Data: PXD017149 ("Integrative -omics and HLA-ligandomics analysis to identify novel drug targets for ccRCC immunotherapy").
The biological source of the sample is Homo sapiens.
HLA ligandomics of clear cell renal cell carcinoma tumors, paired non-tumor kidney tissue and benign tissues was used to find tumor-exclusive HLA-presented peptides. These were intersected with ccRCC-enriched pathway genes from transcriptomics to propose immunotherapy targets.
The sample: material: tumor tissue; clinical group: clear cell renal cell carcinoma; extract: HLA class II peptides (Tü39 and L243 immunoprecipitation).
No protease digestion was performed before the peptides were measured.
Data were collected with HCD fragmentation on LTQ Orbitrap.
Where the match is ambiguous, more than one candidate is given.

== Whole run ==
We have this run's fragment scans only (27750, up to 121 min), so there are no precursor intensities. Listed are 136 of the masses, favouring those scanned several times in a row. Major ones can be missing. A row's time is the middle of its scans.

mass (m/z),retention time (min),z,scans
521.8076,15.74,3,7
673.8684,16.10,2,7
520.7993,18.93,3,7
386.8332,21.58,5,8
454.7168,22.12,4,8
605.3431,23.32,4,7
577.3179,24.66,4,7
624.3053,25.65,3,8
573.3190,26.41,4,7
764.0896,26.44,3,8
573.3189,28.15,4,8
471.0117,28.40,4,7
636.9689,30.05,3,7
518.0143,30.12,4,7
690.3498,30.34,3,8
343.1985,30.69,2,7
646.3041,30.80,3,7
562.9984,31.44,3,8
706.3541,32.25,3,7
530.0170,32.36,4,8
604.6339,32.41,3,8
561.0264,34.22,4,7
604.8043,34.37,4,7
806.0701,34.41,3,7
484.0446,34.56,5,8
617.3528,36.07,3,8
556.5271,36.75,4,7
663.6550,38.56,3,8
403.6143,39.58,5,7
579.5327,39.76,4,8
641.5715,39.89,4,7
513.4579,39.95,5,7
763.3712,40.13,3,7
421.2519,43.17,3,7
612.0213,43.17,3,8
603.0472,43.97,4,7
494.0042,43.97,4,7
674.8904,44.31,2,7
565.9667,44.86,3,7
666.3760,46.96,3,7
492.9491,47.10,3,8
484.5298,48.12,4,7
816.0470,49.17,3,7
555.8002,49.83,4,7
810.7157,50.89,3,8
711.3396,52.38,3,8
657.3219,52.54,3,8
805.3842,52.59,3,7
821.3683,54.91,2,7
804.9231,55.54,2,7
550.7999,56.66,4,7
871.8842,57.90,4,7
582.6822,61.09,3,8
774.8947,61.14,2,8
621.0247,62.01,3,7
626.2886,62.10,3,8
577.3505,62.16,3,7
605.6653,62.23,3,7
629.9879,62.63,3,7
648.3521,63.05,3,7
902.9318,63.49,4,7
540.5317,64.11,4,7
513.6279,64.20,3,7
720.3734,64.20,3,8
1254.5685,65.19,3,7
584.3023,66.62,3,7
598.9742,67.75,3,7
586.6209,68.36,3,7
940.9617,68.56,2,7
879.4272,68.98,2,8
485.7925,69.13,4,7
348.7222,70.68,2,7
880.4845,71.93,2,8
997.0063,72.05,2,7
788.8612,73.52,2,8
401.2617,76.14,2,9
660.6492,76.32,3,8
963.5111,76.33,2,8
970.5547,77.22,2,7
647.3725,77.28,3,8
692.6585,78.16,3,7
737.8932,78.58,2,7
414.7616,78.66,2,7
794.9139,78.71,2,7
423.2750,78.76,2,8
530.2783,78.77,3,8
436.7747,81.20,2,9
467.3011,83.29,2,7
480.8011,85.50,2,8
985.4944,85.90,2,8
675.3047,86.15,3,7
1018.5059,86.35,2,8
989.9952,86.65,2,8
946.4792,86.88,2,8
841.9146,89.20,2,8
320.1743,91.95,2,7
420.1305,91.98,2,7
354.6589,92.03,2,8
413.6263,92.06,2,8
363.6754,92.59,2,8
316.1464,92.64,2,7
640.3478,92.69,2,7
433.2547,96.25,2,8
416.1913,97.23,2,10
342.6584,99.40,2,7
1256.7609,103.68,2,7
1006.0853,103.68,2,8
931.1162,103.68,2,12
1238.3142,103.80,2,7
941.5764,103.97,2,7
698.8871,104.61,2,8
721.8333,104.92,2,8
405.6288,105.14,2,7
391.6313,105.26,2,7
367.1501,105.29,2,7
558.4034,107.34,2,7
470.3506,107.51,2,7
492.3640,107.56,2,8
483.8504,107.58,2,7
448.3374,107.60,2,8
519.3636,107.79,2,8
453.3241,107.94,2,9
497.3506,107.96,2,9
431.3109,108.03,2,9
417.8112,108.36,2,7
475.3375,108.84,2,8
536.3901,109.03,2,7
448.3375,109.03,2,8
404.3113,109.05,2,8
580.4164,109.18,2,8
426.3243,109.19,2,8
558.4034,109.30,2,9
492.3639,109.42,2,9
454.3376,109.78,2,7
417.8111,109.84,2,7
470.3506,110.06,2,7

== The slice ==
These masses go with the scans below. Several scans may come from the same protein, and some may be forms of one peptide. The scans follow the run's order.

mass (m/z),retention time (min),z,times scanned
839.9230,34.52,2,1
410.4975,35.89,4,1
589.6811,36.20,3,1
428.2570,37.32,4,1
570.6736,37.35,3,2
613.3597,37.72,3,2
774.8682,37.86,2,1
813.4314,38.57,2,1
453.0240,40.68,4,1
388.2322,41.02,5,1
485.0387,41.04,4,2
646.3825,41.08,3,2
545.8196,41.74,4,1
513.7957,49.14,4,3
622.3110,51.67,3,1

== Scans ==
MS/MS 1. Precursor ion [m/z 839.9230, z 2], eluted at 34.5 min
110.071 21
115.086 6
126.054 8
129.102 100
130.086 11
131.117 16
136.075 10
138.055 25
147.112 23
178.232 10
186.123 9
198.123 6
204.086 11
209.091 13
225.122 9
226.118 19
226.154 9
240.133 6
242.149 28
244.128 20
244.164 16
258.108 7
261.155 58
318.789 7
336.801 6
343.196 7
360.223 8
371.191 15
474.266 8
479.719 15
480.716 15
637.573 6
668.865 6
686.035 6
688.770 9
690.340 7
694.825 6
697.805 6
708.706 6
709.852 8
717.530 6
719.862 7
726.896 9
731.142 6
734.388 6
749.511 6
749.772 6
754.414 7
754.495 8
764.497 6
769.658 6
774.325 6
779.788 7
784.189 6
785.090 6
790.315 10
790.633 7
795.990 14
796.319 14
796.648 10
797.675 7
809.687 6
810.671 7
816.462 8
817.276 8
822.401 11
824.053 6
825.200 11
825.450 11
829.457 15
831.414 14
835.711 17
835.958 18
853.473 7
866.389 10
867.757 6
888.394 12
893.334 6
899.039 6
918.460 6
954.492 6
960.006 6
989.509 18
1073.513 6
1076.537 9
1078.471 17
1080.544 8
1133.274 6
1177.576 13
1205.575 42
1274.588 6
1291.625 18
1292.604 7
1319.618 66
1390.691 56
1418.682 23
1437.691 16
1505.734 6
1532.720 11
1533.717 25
Sequence: LQEIDRYASENVNK (firm, 99%)
Source protein: Ras-related protein Rab-1A (RAB1A, P62820) (or a close relative)
Labelled peaks:
- 129.102: y1-H2O
- 130.086: y1-NH3
- 136.075: imm Y
- 147.112: y1
- 225.122: b2-NH3
- 242.149: b2
- 244.128: y2-NH3
- 261.155: y2
- 343.196: a3
- 360.223: y3
- 371.191: b3
- 474.266: y4
- 690.340: y6
- 709.852: b12 2+
- 831.414: prec-NH3 2+
- 918.460: b7
- 989.509: b8
- 1076.537: b9
- 1080.544: y9
- 1177.576: a10
- 1205.575: b10
- 1291.625: y11-NH3
- 1319.618: b11
- 1390.691: a12
- 1418.682: b12
- 1437.691: y12
- 1532.720: b13

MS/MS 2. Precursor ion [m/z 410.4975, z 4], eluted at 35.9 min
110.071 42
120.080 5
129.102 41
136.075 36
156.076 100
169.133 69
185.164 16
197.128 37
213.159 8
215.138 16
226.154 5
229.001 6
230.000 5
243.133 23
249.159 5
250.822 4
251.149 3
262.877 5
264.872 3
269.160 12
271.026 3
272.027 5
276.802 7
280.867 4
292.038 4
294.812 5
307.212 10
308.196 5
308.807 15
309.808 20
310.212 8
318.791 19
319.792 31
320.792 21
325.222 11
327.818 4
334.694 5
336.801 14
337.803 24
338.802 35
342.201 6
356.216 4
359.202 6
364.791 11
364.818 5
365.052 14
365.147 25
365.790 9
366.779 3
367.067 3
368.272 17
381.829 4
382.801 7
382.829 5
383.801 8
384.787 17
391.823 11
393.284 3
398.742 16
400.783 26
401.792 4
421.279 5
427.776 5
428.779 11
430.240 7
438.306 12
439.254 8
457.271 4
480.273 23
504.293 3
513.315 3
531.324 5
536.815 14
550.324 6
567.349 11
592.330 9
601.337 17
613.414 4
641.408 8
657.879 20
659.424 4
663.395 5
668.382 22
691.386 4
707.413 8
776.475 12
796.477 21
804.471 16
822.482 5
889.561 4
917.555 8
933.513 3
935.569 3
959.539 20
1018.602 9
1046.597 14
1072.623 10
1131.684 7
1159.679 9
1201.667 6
Sequence: KPVIELYKSRGVLH (firm, 99%)
Source protein: Adenylate kinase 4, mitochondrial (AK4, P27144)
Labelled peaks:
- 110.071: imm H
- 136.075: imm Y
- 156.076: y1
- 226.154: b2
- 251.149: y2-H2O
- 269.160: y2
- 307.212: b3-H2O
- 308.196: b3-NH3
- 310.212: internal-PVI
- 325.222: b3
- 334.694: y6 2+
- 342.201: internal-VIE
- 356.216: internal-IEL
- 398.742: y7 2+
- 421.279: b4-NH3
- 438.306: b4
- 439.254: internal-PVIE
- 480.273: y8 2+
- 504.293: y13 3+
- 536.815: y9 2+
- 550.324: b5-NH3
- 567.349: b5
- 592.330: y10-H2O 2+
- 601.337: y10 2+
- 657.879: y11 2+
- 668.382: y6
- 707.413: y12 2+
- 796.477: y7
- 959.539: y8
- 1072.623: y9
- 1201.667: y10

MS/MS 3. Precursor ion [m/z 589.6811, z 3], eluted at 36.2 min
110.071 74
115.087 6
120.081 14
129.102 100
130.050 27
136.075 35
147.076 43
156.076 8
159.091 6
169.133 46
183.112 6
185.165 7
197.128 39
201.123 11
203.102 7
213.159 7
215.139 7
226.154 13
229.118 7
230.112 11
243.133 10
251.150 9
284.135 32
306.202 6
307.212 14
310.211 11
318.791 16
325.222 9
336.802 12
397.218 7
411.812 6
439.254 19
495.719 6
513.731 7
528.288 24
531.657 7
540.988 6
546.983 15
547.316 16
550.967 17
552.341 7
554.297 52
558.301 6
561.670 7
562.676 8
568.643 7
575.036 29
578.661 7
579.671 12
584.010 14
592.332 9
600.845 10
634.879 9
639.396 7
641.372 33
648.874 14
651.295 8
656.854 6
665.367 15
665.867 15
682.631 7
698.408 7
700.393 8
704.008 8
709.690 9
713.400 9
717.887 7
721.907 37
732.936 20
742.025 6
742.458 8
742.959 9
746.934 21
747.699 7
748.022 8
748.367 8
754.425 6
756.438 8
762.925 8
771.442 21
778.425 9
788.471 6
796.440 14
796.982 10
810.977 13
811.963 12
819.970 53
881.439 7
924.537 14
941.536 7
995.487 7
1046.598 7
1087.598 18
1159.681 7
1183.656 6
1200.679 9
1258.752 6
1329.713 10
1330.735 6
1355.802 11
Relative to scan 2, this peptide measures about 128.06 Da heavier. The peaks in common include that scan's b2 and b3. Moved by the same mass: that scan's y1 to 284.135 (y2 here), y2 to 397.218 (y3 here), y6 to 796.440 (y7 here), y7 to 924.537 (y8 here), y8 to 1087.598 (y9 here).
Sequence: KPVIELYKSRGVLHQ (firm, 99%)
Source protein: Adenylate kinase 4, mitochondrial (AK4, P27144)
Labelled peaks:
- 110.071: imm H
- 130.050: y1-NH3
- 136.075: imm Y
- 147.076: y1
- 226.154: b2
- 284.135: y2
- 307.212: b3-H2O
- 310.211: internal-PVI
- 325.222: b3
- 397.218: y3
- 439.254: internal-PVIE
- 546.983: y14 3+
- 547.316: y14 3+ isotope
- 552.341: internal-PVIEL
- 592.332: y10-NH3 2+
- 600.845: y10 2+
- 656.854: y11-NH3 2+
- 665.367: y11 2+
- 665.867: y11 2+ isotope
- 713.400: y12-NH3 2+
- 721.907: y12 2+
- 742.458: b13 2+
- 742.959: b13 2+ isotope
- 762.925: y13-NH3 2+
- 771.442: y13 2+
- 778.425: y7-H2O
- 796.440: y7
- 810.977: b14 2+
- 819.970: y14 2+
- 924.537: y8
- 1087.598: y9
- 1183.656: y10-NH3
- 1200.679: y10
- 1329.713: y11
Likely co-fragmented peptide: LDGTRKPVEEYANCHLARAPN [z=4] - b2 229.118, y2 230.112, y5 528.288, y6 641.372, y8 881.439, y9 995.487

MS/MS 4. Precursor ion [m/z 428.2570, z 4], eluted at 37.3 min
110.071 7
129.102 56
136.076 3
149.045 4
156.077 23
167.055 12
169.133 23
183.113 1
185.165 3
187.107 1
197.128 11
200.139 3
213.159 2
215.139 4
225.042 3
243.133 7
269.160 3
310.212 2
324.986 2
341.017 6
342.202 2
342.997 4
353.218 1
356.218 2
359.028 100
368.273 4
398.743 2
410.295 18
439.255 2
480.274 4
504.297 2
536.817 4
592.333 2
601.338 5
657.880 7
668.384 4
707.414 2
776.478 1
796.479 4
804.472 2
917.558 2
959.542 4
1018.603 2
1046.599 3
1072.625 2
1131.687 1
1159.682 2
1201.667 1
Relative to scan 2, this peptide measures about 71.04 Da heavier. The peaks in common include scan 2's y8 2+, y9, y9 2+, y10, y10 2+, y11 2+, y12 2+ and y13 3+.
Sequence: AKPVIELYKSRGVLH (firm, 99%)
Source protein: Adenylate kinase 4, mitochondrial (AK4, P27144)
Labelled peaks:
- 110.071: imm H
- 136.076: imm Y
- 156.077: y1
- 183.113: b2-NH3
- 200.139: b2
- 269.160: y2
- 310.212: internal-PVI
- 342.202: internal-VIE
- 356.218: internal-IEL
- 398.743: y7 2+
- 439.255: internal-PVIE
- 480.274: y8 2+
- 504.297: y13 3+
- 536.817: y9 2+
- 592.333: y10-H2O 2+
- 601.338: y10 2+
- 657.880: y11 2+
- 668.384: y6
- 707.414: y12 2+
- 796.479: y7
- 959.542: y8
- 1072.625: y9
- 1201.667: y10

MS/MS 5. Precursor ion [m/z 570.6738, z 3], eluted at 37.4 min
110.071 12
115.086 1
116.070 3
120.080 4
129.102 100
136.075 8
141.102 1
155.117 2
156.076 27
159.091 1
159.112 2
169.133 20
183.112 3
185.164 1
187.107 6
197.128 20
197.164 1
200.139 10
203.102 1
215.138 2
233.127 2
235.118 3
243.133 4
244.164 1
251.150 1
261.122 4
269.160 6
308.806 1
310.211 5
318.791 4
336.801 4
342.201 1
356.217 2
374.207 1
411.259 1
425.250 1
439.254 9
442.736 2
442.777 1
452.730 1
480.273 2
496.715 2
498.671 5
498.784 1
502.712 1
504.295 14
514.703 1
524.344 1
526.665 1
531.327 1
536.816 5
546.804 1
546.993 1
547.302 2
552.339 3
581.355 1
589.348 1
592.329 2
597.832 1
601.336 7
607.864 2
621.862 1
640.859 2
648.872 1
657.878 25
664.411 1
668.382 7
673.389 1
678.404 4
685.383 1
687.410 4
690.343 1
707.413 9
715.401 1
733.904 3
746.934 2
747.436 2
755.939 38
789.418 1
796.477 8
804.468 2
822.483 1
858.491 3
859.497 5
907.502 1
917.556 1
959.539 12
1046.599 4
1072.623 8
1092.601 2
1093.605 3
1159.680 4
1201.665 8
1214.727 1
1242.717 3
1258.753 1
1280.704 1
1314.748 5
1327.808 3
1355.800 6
The same neutral mass as scan 4, in a different charge state and at about the same time. The peaks in common include that scan's y8 2+, y9, y9 2+, y10, y10 2+, y11 2+, y12 2+ and y13 3+.
Sequence: AKPVIELYKSRGVLH (firm, 99%)
Source protein: Adenylate kinase 4, mitochondrial (AK4, P27144)
Labelled peaks:
- 110.071: imm H
- 136.075: imm Y
- 156.076: y1
- 183.112: b2-NH3
- 200.139: b2
- 251.150: y2-H2O
- 269.160: y2
- 310.211: internal-PVI
- 342.201: internal-VIE
- 356.217: internal-IEL
- 425.250: y4
- 439.254: internal-PVIE
- 480.273: y8 2+
- 504.295: y13 3+
- 536.816: y9 2+
- 546.993: y14 3+
- 552.339: internal-PVIEL
- 581.355: y5
- 592.329: y10-H2O 2+
- 601.336: y10 2+
- 648.872: y11-H2O 2+
- 657.878: y11 2+
- 668.382: y6
- 707.413: y12 2+
- 715.401: internal-PVIELY
- 746.934: y13-H2O 2+
- 747.436: y13-H2O 2+ isotope
- 755.939: y13 2+
- 796.477: y7
- 959.539: y8
- 1072.623: y9
- 1201.665: y10
- 1314.748: y11

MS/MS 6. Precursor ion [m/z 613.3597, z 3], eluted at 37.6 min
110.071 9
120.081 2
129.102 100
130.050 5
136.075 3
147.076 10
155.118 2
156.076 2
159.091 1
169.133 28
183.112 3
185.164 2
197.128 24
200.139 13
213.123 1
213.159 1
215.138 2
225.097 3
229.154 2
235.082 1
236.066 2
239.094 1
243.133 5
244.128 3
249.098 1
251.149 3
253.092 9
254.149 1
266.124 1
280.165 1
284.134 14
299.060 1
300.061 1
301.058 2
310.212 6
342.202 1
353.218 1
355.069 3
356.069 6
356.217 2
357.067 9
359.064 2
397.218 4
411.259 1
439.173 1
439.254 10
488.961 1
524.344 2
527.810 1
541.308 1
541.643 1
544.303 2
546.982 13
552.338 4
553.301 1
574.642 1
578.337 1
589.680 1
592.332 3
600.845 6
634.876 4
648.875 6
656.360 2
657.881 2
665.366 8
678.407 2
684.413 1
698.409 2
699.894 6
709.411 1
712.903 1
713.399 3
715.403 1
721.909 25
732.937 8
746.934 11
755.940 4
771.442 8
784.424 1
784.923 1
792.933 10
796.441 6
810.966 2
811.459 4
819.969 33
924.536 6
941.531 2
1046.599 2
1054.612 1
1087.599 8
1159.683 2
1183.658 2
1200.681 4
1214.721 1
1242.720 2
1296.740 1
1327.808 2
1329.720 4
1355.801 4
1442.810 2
Compared with scan 3, this peptide measures about 71.04 Da heavier. The peaks in common include that scan's y10, y10 2+, y11, y11 2+, y12 2+, y13 2+, y14 2+ and y14 3+.
Sequence: AKPVIELYKSRGVLHQ (firm, 99%)
Source protein: Adenylate kinase 4, mitochondrial (AK4, P27144)
Labelled peaks:
- 110.071: imm H
- 130.050: y1-NH3
- 136.075: imm Y
- 147.076: y1
- 183.112: b2-NH3
- 200.139: b2
- 266.124: y2-H2O
- 280.165: b3-NH3
- 284.134: y2
- 310.212: internal-PVI
- 342.202: internal-VIE
- 356.217: internal-IEL
- 397.218: y3
- 439.254: internal-PVIE
- 544.303: y9 2+
- 546.982: y14 3+
- 552.338: internal-PVIEL
- 589.680: y15 3+
- 592.332: y10-NH3 2+
- 600.845: y10 2+
- 634.876: b11-NH3 2+
- 656.360: y11-H2O 2+
- 665.366: y11 2+
- 709.411: y6
- 713.399: y12-NH3 2+
- 715.403: internal-PVIELY
- 721.909: y12 2+
- 771.442: y13 2+
- 796.441: y7
- 810.966: y14-H2O 2+
- 811.459: y14-NH3 2+
- 819.969: y14 2+
- 924.536: y8
- 1087.599: y9
- 1183.658: y10-NH3
- 1200.681: y10
- 1329.720: y11
- 1442.810: y12

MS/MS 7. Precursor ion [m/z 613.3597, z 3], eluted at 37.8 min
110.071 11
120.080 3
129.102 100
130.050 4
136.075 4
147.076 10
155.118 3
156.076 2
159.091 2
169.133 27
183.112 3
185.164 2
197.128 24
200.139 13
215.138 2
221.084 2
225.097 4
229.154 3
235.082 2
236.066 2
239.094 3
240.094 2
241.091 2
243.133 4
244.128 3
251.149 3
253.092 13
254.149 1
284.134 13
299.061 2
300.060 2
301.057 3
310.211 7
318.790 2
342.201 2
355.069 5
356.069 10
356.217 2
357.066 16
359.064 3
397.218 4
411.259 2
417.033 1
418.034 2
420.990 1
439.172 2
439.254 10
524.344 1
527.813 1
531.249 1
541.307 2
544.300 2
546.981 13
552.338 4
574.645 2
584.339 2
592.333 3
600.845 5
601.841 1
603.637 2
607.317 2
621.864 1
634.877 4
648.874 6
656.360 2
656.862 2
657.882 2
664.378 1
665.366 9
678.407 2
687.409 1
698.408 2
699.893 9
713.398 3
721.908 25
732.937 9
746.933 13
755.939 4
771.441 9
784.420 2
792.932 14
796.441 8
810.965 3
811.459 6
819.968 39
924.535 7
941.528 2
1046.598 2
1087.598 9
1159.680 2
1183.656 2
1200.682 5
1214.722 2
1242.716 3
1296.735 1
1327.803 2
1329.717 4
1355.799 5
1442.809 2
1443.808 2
Same precursor as scan 6 and at about the same time. Shared peaks include that scan's y10 2+, y11, y11 2+, y12, y12 2+, y13 2+, y14 2+ and y14 3+.
Sequence: AKPVIELYKSRGVLHQ (firm, 99%)
Source protein: Adenylate kinase 4, mitochondrial (AK4, P27144)
Labelled peaks:
- 110.071: imm H
- 130.050: y1-NH3
- 136.075: imm Y
- 147.076: y1
- 183.112: b2-NH3
- 200.139: b2
- 284.134: y2
- 310.211: internal-PVI
- 342.201: internal-VIE
- 356.217: internal-IEL
- 397.218: y3
- 439.254: internal-PVIE
- 544.300: y9 2+
- 546.981: y14 3+
- 552.338: internal-PVIEL
- 592.333: y10-NH3 2+
- 600.845: y10 2+
- 634.877: b11-NH3 2+
- 656.360: y11-H2O 2+
- 656.862: y11-H2O 2+ isotope
- 665.366: y11 2+
- 713.398: y12-NH3 2+
- 721.908: y12 2+
- 771.441: y13 2+
- 796.441: y7
- 810.965: y14-H2O 2+
- 811.459: y14-NH3 2+
- 819.968: y14 2+
- 924.535: y8
- 1087.598: y9
- 1183.656: y10-NH3
- 1200.682: y10
- 1329.717: y11
- 1442.809: y12
- 1443.808: y12 isotope

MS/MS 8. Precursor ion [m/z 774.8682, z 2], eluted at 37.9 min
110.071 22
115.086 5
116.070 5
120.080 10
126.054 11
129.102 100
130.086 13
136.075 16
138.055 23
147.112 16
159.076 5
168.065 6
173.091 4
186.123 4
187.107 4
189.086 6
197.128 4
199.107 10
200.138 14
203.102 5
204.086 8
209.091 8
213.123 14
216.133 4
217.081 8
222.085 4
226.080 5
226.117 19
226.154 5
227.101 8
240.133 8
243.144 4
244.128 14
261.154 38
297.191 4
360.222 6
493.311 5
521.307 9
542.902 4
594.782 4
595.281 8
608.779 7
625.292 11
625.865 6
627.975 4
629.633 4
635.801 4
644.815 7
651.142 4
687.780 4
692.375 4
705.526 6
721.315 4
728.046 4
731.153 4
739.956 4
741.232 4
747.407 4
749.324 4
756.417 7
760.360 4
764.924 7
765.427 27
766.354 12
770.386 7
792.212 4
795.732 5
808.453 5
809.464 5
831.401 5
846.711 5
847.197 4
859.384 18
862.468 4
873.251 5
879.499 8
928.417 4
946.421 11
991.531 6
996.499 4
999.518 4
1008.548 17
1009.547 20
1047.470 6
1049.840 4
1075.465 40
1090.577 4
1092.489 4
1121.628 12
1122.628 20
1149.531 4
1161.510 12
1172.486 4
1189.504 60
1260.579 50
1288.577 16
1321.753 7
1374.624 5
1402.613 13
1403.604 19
Against scan 1, the neutral mass is about 130.11 Da lighter. Recurring here: scan 1's y1, y2 and y3. Moved by the same mass: scan 1's b8 to 859.384 (b7 here), b9 to 946.421 (b8 here), b10 to 1075.465 (b9 here), b11 to 1189.504 (b10 here), b12 to 1288.577 (b11 here).
Sequence: (pyro)-QEIDRYASENVNK (firm, 99%)
Source protein: Ras-related protein Rab-1A (RAB1A, P62820) (or a close relative)
Labelled peaks:
- 129.102: y1-H2O
- 130.086: y1-NH3
- 136.075: imm Y
- 147.112: y1
- 243.144: y2-H2O
- 244.128: y2-NH3
- 261.154: y2
- 360.222: y3
- 625.292: b5
- 766.354: prec-NH3 2+
- 831.401: a7
- 859.384: b7
- 928.417: b8-H2O
- 946.421: b8
- 1047.470: a9
- 1075.465: b9
- 1161.510: a10
- 1172.486: b10-NH3
- 1189.504: b10
- 1260.579: a11
- 1288.577: b11
- 1374.624: a12
- 1402.613: b12

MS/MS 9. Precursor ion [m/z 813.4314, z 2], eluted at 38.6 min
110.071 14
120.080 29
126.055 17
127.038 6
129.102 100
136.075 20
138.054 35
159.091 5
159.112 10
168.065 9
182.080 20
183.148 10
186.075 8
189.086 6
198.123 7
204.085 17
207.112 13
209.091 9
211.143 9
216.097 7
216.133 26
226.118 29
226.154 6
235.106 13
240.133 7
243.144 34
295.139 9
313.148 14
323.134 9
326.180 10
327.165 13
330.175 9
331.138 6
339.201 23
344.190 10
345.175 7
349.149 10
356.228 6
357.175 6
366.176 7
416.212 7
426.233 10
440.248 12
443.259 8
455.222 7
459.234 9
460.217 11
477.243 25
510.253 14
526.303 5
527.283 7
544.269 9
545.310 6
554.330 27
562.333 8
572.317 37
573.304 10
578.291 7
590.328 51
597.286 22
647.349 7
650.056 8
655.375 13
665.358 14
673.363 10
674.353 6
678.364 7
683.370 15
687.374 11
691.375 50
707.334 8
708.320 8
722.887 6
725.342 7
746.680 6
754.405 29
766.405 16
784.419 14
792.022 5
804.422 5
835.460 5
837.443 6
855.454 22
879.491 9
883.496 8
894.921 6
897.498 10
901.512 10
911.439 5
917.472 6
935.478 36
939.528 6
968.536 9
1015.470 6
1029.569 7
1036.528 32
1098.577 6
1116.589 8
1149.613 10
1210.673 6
Sequence: FSNKITPIQSKEAY (firm, 99%)
Source protein: Adenylate kinase 4, mitochondrial (AK4, P27144)
Labelled peaks:
- 120.080: imm F
- 136.075: imm Y
- 182.080: y1
- 207.112: a2
- 235.106: b2
- 326.180: internal-QSK-H2O
- 327.165: internal-SKE-H2O
- 330.175: internal-SNK
- 331.138: b3-H2O
- 339.201: internal-PIQ
- 344.190: internal-QSK
- 345.175: internal-SKE
- 349.149: b3
- 356.228: internal-NKI
- 416.212: internal-SKEA
- 426.233: internal-PIQS
- 440.248: internal-TPIQ
- 443.259: internal-SNKI
- 459.234: b4-H2O
- 460.217: b4-NH3
- 477.243: b4
- 510.253: y4
- 554.330: internal-PIQSK
- 562.333: a5
- 572.317: b5-H2O
- 573.304: b5-NH3
- 590.328: b5
- 597.286: y5
- 673.363: b6-H2O
- 674.353: b6-NH3
- 678.364: b12-H2O 2+
- 683.370: internal-PIQSKE
- 687.374: b12 2+
- 691.375: b6
- 707.334: y6-H2O
- 708.320: y6-NH3
- 722.887: b13 2+
- 725.342: y6
- 804.422: prec-H2O 2+
- 883.496: b8-H2O
- 901.512: b8
- 917.472: y8-H2O
- 935.478: y8
- 1029.569: b9
- 1036.528: y9
- 1116.589: b10
- 1149.613: y10

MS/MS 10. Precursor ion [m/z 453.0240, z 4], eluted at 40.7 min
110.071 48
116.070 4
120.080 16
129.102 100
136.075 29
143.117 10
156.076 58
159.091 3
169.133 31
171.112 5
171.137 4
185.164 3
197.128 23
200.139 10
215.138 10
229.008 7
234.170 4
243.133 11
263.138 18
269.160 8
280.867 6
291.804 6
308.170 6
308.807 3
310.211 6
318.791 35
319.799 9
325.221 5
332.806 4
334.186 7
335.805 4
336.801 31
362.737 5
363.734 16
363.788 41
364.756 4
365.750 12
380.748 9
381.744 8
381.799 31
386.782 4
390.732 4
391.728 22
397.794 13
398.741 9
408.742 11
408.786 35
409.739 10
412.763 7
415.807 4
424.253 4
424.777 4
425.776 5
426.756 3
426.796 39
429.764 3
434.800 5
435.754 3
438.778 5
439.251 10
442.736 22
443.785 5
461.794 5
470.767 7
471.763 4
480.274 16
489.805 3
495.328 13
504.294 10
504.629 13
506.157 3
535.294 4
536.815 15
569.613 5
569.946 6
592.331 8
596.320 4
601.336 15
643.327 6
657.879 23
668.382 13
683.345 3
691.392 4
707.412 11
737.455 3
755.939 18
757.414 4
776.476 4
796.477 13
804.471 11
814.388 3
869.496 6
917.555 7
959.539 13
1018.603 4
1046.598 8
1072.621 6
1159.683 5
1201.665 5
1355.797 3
Compared with scan 5, the neutral mass is about 99.07 Da heavier. Recurring here: that scan's y9, y9 2+, y10, y10 2+, y11 2+, y12 2+, y13 2+ and y13 3+.
Sequence: VAKPVIELYKSRGVLH (firm, 99%)
Source protein: Adenylate kinase 4, mitochondrial (AK4, P27144)
Labelled peaks:
- 110.071: imm H
- 136.075: imm Y
- 143.117: a2
- 156.076: y1
- 171.112: b2
- 269.160: y2
- 310.211: internal-PVI
- 325.221: internal-KPV
- 398.741: y7 2+
- 425.776: b8 2+
- 439.251: internal-PVIE
- 471.763: y8-NH3 2+
- 480.274: y8 2+
- 495.328: b5
- 504.294: y13 3+
- 504.629: y13 3+ isotope
- 535.294: internal-YKSR
- 536.815: y9 2+
- 592.331: y10-H2O 2+
- 601.336: y10 2+
- 657.879: y11 2+
- 668.382: y6
- 707.412: y12 2+
- 737.455: b7
- 755.939: y13 2+
- 796.477: y7
- 959.539: y8
- 1072.621: y9
- 1201.665: y10

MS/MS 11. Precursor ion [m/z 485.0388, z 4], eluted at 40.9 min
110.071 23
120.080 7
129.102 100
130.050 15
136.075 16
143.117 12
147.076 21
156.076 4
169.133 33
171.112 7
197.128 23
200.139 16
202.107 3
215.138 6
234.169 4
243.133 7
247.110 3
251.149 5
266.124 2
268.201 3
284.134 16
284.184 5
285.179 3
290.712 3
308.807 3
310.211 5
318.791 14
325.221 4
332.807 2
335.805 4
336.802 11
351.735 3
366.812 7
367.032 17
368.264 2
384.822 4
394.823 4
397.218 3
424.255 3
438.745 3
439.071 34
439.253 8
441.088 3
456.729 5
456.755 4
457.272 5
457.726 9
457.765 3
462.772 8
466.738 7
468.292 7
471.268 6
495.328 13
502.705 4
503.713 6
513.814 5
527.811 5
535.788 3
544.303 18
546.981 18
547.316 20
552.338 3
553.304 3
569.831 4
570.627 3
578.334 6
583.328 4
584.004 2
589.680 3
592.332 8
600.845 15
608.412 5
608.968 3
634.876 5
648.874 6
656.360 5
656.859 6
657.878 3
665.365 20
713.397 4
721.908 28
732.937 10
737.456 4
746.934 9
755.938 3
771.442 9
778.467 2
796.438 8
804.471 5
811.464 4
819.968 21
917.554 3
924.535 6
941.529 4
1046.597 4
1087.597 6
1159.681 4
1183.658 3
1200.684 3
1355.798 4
Against scan 6, this peptide measures about 99.07 Da heavier. The peaks in common include that scan's y10, y10 2+, y11 2+, y12 2+, y13 2+, y14 2+, y14 3+ and y15 3+.
Sequence: VAKPVIELYKSRGVLHQ (firm, 99%)
Source protein: Adenylate kinase 4, mitochondrial (AK4, P27144)
Labelled peaks:
- 110.071: imm H
- 130.050: y1-NH3
- 136.075: imm Y
- 143.117: a2
- 147.076: y1
- 171.112: b2
- 266.124: y2-H2O
- 284.134: y2
- 310.211: internal-PVI
- 325.221: internal-KPV
- 397.218: y3
- 439.253: internal-PVIE
- 462.772: y8 2+
- 495.328: b5
- 535.788: y9-NH3 2+
- 544.303: y9 2+
- 546.981: y14 3+
- 547.316: y14 3+ isotope
- 552.338: internal-PVIEL
- 553.304: y5
- 589.680: y15 3+
- 592.332: y10-NH3 2+
- 600.845: y10 2+
- 608.412: b6
- 656.360: y11-H2O 2+
- 656.859: y11-NH3 2+
- 665.365: y11 2+
- 713.397: y12-NH3 2+
- 721.908: y12 2+
- 737.456: b7
- 771.442: y13 2+
- 796.438: y7
- 819.968: y14 2+
- 924.535: y8
- 1087.597: y9
- 1183.658: y10-NH3
- 1200.684: y10

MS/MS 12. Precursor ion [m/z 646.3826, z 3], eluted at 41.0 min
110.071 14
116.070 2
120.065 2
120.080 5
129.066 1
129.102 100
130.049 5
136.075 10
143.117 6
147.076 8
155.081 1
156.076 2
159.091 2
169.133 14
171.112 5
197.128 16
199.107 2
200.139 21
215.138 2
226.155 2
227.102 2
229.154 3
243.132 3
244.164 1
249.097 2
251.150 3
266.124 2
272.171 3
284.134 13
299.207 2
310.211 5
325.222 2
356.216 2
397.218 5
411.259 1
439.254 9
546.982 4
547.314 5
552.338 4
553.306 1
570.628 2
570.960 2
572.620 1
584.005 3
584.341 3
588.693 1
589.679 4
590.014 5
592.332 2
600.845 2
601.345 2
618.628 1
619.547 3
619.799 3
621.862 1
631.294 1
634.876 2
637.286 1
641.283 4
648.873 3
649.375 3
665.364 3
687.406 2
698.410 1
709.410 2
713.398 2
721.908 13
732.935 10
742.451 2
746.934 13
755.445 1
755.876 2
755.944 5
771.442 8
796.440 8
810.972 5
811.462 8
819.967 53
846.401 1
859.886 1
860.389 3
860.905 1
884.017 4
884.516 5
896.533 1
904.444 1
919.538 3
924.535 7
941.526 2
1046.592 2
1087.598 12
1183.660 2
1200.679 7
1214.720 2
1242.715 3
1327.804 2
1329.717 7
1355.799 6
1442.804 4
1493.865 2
Same neutral mass as scan 11, at another charge and at about the same time. Shared peaks include that scan's y10, y10 2+, y11 2+, y12 2+, y13 2+, y14 2+, y14 3+ and y15 3+.
Sequence: VAKPVIELYKSRGVLHQ (firm, 99%)
Source protein: Adenylate kinase 4, mitochondrial (AK4, P27144)
Labelled peaks:
- 110.071: imm H
- 129.066: y1-H2O
- 130.049: y1-NH3
- 136.075: imm Y
- 143.117: a2
- 147.076: y1
- 171.112: b2
- 266.124: y2-H2O
- 284.134: y2
- 299.207: b3
- 310.211: internal-PVI
- 325.222: internal-KPV
- 356.216: internal-IEL
- 397.218: y3
- 439.254: internal-PVIE
- 546.982: y14 3+
- 547.314: y14 3+ isotope
- 552.338: internal-PVIEL
- 553.306: y5
- 589.679: y15 3+
- 590.014: y15 3+ isotope
- 592.332: y10-NH3 2+
- 600.845: y10 2+
- 601.345: y10 2+ isotope
- 665.364: y11 2+
- 709.410: y6
- 713.398: y12-NH3 2+
- 721.908: y12 2+
- 771.442: y13 2+
- 796.440: y7
- 819.967: y14 2+
- 884.017: y15 2+
- 884.516: y15 2+ isotope
- 919.538: y16 2+
- 924.535: y8
- 1087.598: y9
- 1183.660: y10-NH3
- 1200.679: y10
- 1329.717: y11
- 1442.804: y12

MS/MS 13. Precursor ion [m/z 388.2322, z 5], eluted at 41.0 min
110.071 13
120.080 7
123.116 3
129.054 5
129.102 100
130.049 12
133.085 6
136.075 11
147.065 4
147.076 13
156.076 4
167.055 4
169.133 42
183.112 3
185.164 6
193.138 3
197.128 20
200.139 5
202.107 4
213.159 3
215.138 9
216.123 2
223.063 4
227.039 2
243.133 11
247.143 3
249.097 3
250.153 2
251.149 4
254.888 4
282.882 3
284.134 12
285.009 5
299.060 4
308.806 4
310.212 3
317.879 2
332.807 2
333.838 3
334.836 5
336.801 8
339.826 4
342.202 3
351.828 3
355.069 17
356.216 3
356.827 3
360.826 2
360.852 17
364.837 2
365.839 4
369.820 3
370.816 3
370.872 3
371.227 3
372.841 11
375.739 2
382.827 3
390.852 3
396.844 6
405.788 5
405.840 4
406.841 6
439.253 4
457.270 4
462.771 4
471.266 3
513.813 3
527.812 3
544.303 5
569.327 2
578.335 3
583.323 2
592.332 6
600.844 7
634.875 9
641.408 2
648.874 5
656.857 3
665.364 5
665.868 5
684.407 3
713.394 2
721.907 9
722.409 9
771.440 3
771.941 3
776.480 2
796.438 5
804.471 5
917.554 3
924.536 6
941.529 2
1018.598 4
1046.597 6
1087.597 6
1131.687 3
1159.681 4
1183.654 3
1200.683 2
The same neutral mass as scan 12, at another charge and at about the same time. The peaks in common include that scan's y7, y8, y9, y10, y10 2+, y11 2+, y12 2+ and y13 2+.
Sequence: VAKPVIELYKSRGVLHQ (firm, 99%)
Source protein: Adenylate kinase 4, mitochondrial (AK4, P27144)
Labelled peaks:
- 110.071: imm H
- 130.049: y1-NH3
- 136.075: imm Y
- 147.076: y1
- 284.134: y2
- 310.212: internal-PVI
- 342.202: internal-VIE
- 356.216: internal-IEL
- 439.253: internal-PVIE
- 462.771: y8 2+
- 544.303: y9 2+
- 592.332: y10-NH3 2+
- 600.844: y10 2+
- 656.857: y11-NH3 2+
- 665.364: y11 2+
- 665.868: y11 2+ isotope
- 684.407: b12-NH3 2+
- 713.394: y12-NH3 2+
- 721.907: y12 2+
- 722.409: y12 2+ isotope
- 771.440: y13 2+
- 771.941: y13 2+ isotope
- 796.438: y7
- 924.536: y8
- 1087.597: y9
- 1183.654: y10-NH3
- 1200.683: y10

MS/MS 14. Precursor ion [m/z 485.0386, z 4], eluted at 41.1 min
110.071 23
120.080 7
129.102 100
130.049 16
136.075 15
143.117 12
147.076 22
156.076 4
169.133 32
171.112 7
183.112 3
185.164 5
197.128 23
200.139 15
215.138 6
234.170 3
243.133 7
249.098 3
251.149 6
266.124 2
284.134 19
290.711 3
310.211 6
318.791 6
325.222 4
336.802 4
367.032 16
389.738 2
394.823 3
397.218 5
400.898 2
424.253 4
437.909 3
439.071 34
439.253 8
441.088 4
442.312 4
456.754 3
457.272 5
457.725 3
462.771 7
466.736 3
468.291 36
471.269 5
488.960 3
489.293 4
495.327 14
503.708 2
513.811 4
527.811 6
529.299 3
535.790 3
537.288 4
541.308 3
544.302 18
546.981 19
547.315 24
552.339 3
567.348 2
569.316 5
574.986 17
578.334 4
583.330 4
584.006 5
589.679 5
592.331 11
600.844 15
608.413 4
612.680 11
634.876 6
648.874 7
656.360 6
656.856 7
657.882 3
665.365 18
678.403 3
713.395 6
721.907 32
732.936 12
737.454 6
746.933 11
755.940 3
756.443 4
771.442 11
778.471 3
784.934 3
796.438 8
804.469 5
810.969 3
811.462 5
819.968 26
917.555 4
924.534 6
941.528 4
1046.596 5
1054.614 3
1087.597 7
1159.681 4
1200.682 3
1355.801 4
Same neutral mass as scan 13, at another charge and at about the same time. The peaks in common include scan 13's y8 2+, y9, y9 2+, y10, y10 2+, y11 2+, y12 2+ and y13 2+.
Sequence: VAKPVIELYKSRGVLHQ (firm, 99%)
Source protein: Adenylate kinase 4, mitochondrial (AK4, P27144)
Labelled peaks:
- 110.071: imm H
- 130.049: y1-NH3
- 136.075: imm Y
- 143.117: a2
- 147.076: y1
- 171.112: b2
- 266.124: y2-H2O
- 284.134: y2
- 310.211: internal-PVI
- 325.222: internal-KPV
- 397.218: y3
- 400.898: y10 3+
- 439.253: internal-PVIE
- 462.771: y8 2+
- 495.327: b5
- 535.790: y9-NH3 2+
- 544.302: y9 2+
- 546.981: y14 3+
- 547.315: y14 3+ isotope
- 552.339: internal-PVIEL
- 589.679: y15 3+
- 592.331: y10-NH3 2+
- 600.844: y10 2+
- 608.413: b6
- 656.360: y11-H2O 2+
- 656.856: y11-NH3 2+
- 665.365: y11 2+
- 713.395: y12-NH3 2+
- 721.907: y12 2+
- 737.454: b7
- 771.442: y13 2+
- 796.438: y7
- 810.969: y14-H2O 2+
- 811.462: y14-NH3 2+
- 819.968: y14 2+
- 924.534: y8
- 1087.597: y9
- 1200.682: y10

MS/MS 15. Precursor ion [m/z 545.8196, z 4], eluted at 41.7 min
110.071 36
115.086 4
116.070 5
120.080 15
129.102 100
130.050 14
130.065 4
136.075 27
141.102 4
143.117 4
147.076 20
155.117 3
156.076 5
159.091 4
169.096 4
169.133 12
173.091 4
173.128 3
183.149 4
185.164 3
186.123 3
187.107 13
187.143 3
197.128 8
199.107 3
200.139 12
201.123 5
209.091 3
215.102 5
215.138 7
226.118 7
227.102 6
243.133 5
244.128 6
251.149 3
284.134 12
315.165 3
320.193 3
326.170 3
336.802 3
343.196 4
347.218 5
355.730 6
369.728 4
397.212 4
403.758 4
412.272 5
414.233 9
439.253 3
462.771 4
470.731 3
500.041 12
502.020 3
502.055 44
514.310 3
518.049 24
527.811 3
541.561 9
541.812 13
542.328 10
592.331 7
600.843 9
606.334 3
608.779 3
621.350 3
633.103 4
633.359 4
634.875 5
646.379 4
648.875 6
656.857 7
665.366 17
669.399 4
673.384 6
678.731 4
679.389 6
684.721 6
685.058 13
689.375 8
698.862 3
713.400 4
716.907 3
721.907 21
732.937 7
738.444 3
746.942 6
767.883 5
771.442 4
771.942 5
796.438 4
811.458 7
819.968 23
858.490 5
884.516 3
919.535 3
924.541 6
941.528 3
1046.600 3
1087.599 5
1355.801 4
Relative to scan 11, this peptide measures about 243.12 Da heavier. The peaks in common include that scan's y8, y8 2+, y9, y10 2+, y11 2+, y12 2+, y13 2+ and y14 2+. Moved by the same mass: that scan's b2 to 414.233 (b4 here), b5 to 738.444 (b7 here).
Sequence: KDVAKPVIELYKSRGVLHQ (firm, 99%)
Source protein: Adenylate kinase 4, mitochondrial (AK4, P27144)
Labelled peaks:
- 110.071: imm H
- 130.050: y1-NH3
- 136.075: imm Y
- 147.076: y1
- 199.107: b4-NH3 2+
- 226.118: b2-H2O
- 227.102: b2-NH3
- 244.128: b2
- 284.134: y2
- 320.193: b6 2+
- 326.170: b3-NH3
- 343.196: b3
- 369.728: b7 2+
- 414.233: b4
- 439.253: internal-PVIE
- 462.771: y8 2+
- 541.561: prec-NH3 4+
- 541.812: prec-NH3 4+ isotope
- 542.328: b5
- 592.331: y10-NH3 2+
- 600.843: y10 2+
- 646.379: y17 3+
- 656.857: y11-NH3 2+
- 665.366: y11 2+
- 678.731: b18 3+
- 684.721: y18 3+
- 685.058: y18 3+ isotope
- 713.400: y12-NH3 2+
- 721.907: y12 2+
- 738.444: b7
- 771.442: y13 2+
- 771.942: y13 2+ isotope
- 796.438: y7
- 811.458: y14-NH3 2+
- 819.968: y14 2+
- 919.535: y16 2+
- 924.541: y8
- 1087.599: y9

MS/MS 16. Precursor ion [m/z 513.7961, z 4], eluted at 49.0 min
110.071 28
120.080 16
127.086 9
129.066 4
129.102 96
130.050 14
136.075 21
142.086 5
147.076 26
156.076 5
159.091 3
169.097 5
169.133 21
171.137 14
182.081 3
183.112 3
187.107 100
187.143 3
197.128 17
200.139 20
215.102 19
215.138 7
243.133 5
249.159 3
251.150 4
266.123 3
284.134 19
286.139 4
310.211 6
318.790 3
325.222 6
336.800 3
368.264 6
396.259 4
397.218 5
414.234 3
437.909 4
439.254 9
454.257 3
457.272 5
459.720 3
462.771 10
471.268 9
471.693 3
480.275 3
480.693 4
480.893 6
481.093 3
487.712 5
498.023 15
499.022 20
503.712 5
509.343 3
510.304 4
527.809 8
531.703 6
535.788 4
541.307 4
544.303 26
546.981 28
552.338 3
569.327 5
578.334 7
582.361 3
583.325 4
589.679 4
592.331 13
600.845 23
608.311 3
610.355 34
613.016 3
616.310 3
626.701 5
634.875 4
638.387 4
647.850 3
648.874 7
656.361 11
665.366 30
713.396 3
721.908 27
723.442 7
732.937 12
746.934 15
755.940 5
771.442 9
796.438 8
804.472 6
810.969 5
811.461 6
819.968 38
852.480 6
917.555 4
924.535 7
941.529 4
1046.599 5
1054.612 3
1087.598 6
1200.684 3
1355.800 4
Relative to scan 11, the neutral mass is about 115.03 Da heavier. The peaks in common include scan 11's y10, y10 2+, y11 2+, y12 2+, y13 2+, y14 2+, y14 3+ and y15 3+. Shifted by that mass: that scan's b2 to 286.139 (b3 here), b5 to 610.355 (b6 here), b6 to 723.442 (b7 here), b7 to 852.480 (b8 here).
Sequence: DVAKPVIELYKSRGVLHQ (firm, 99%)
Source protein: Adenylate kinase 4, mitochondrial (AK4, P27144)
Labelled peaks:
- 110.071: imm H
- 129.066: y1-H2O
- 130.050: y1-NH3
- 136.075: imm Y
- 147.076: y1
- 169.133: internal-PV-CO
- 187.107: a2
- 197.128: internal-PV
- 200.139: internal-AK
- 215.102: b2
- 215.138: internal-IE-CO
- 243.133: internal-IE
- 251.150: internal-LH
- 266.123: y2-H2O
- 284.134: y2
- 286.139: b3
- 310.211: internal-PVI
- 325.222: internal-KPV
- 396.259: internal-VAKP
- 397.218: y3
- 414.234: b4
- 439.254: internal-PVIE
- 454.257: y8-NH3 2+
- 462.771: y8 2+
- 535.788: y9-NH3 2+
- 544.303: y9 2+
- 546.981: y14 3+
- 552.338: internal-PVIEL
- 582.361: a6
- 589.679: y15 3+
- 592.331: y10-NH3 2+
- 600.845: y10 2+
- 610.355: b6
- 656.361: y11-H2O 2+
- 665.366: y11 2+
- 713.396: y12-NH3 2+
- 721.908: y12 2+
- 723.442: b7
- 771.442: y13 2+
- 796.438: y7
- 810.969: y14-H2O 2+
- 811.461: y14-NH3 2+
- 819.968: y14 2+
- 852.480: b8
- 924.535: y8
- 1087.598: y9
- 1200.684: y10

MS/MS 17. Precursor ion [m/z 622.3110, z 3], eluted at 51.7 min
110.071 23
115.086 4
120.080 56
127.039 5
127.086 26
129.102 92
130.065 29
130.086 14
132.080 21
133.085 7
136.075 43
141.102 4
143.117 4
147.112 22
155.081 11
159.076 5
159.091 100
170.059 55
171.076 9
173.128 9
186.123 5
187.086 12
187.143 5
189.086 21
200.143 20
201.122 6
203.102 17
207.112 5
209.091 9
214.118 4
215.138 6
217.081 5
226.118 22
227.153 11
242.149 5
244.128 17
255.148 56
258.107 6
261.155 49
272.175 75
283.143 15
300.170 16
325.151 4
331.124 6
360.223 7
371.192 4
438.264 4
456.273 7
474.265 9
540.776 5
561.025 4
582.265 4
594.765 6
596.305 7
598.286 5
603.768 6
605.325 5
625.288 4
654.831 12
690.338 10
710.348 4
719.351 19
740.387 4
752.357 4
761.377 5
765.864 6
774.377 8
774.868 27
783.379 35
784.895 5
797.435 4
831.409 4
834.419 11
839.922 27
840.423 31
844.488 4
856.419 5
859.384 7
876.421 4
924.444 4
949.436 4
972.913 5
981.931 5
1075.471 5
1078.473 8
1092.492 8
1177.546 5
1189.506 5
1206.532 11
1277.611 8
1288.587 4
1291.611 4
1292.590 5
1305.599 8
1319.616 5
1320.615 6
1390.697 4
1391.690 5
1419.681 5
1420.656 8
Against scan 1, this peptide measures about 186.08 Da heavier. The peaks in common include that scan's y1, y2, y3, y4 and y6.
Sequence: WLQEIDRYASENVNK (firm, 99%)
Source protein: Ras-related protein Rab-1A (RAB1A, P62820) (or a close relative)
Labelled peaks:
- 129.102: y1-H2O
- 130.086: y1-NH3
- 136.075: imm Y
- 147.112: y1
- 159.091: imm W
- 244.128: y2-NH3
- 261.155: y2
- 272.175: a2
- 300.170: b2
- 331.124: internal-SEN
- 360.223: y3
- 371.192: internal-LQE
- 474.265: y4
- 540.776: y9 2+
- 598.286: y10 2+
- 654.831: y11 2+
- 690.338: y6
- 710.348: y12-H2O 2+
- 719.351: y12 2+
- 761.377: y7
- 774.377: y13-H2O 2+
- 774.868: y13-NH3 2+
- 783.379: y13 2+
- 831.409: y14-NH3 2+
- 839.922: y14 2+
- 840.423: y14 2+ isotope
- 924.444: y8
- 1177.546: y10-H2O
- 1419.681: y12-H2O
- 1420.656: y12-NH3

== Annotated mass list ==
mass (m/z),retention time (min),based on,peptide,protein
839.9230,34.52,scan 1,LQEIDRYASENVNK,RAB1A (or a close relative)
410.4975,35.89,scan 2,KPVIELYKSRGVLH,AK4
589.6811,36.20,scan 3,KPVIELYKSRGVLHQ,AK4
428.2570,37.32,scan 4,AKPVIELYKSRGVLH,AK4
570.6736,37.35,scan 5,AKPVIELYKSRGVLH,AK4
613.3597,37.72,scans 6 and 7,AKPVIELYKSRGVLHQ,AK4
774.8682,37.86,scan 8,(pyro)-QEIDRYASENVNK,RAB1A (or a close relative)
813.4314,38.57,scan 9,FSNKITPIQSKEAY,AK4
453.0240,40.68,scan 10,VAKPVIELYKSRGVLH,AK4
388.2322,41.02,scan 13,VAKPVIELYKSRGVLHQ,AK4
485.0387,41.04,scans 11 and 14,VAKPVIELYKSRGVLHQ,AK4
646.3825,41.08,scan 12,VAKPVIELYKSRGVLHQ,AK4
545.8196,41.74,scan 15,KDVAKPVIELYKSRGVLHQ,AK4
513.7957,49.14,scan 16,DVAKPVIELYKSRGVLHQ,AK4
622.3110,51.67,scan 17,WLQEIDRYASENVNK,RAB1A (or a close relative)

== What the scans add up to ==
- Scans 1, 8 and 17: 3 peptides of Ras-related protein Rab-1A (RAB1A, P62820). These scans cover residues 105-119 of its 205 residues. Each could also come from a close relative.
- Scans 2, 3, 4, 5, 6, 7, 9, 10, 11, 12, 13, 14, 15 and 16: 9 peptides of Adenylate kinase 4, mitochondrial (AK4, P27144). These scans cover residues 175-193 and 210-223 of its 223 residues.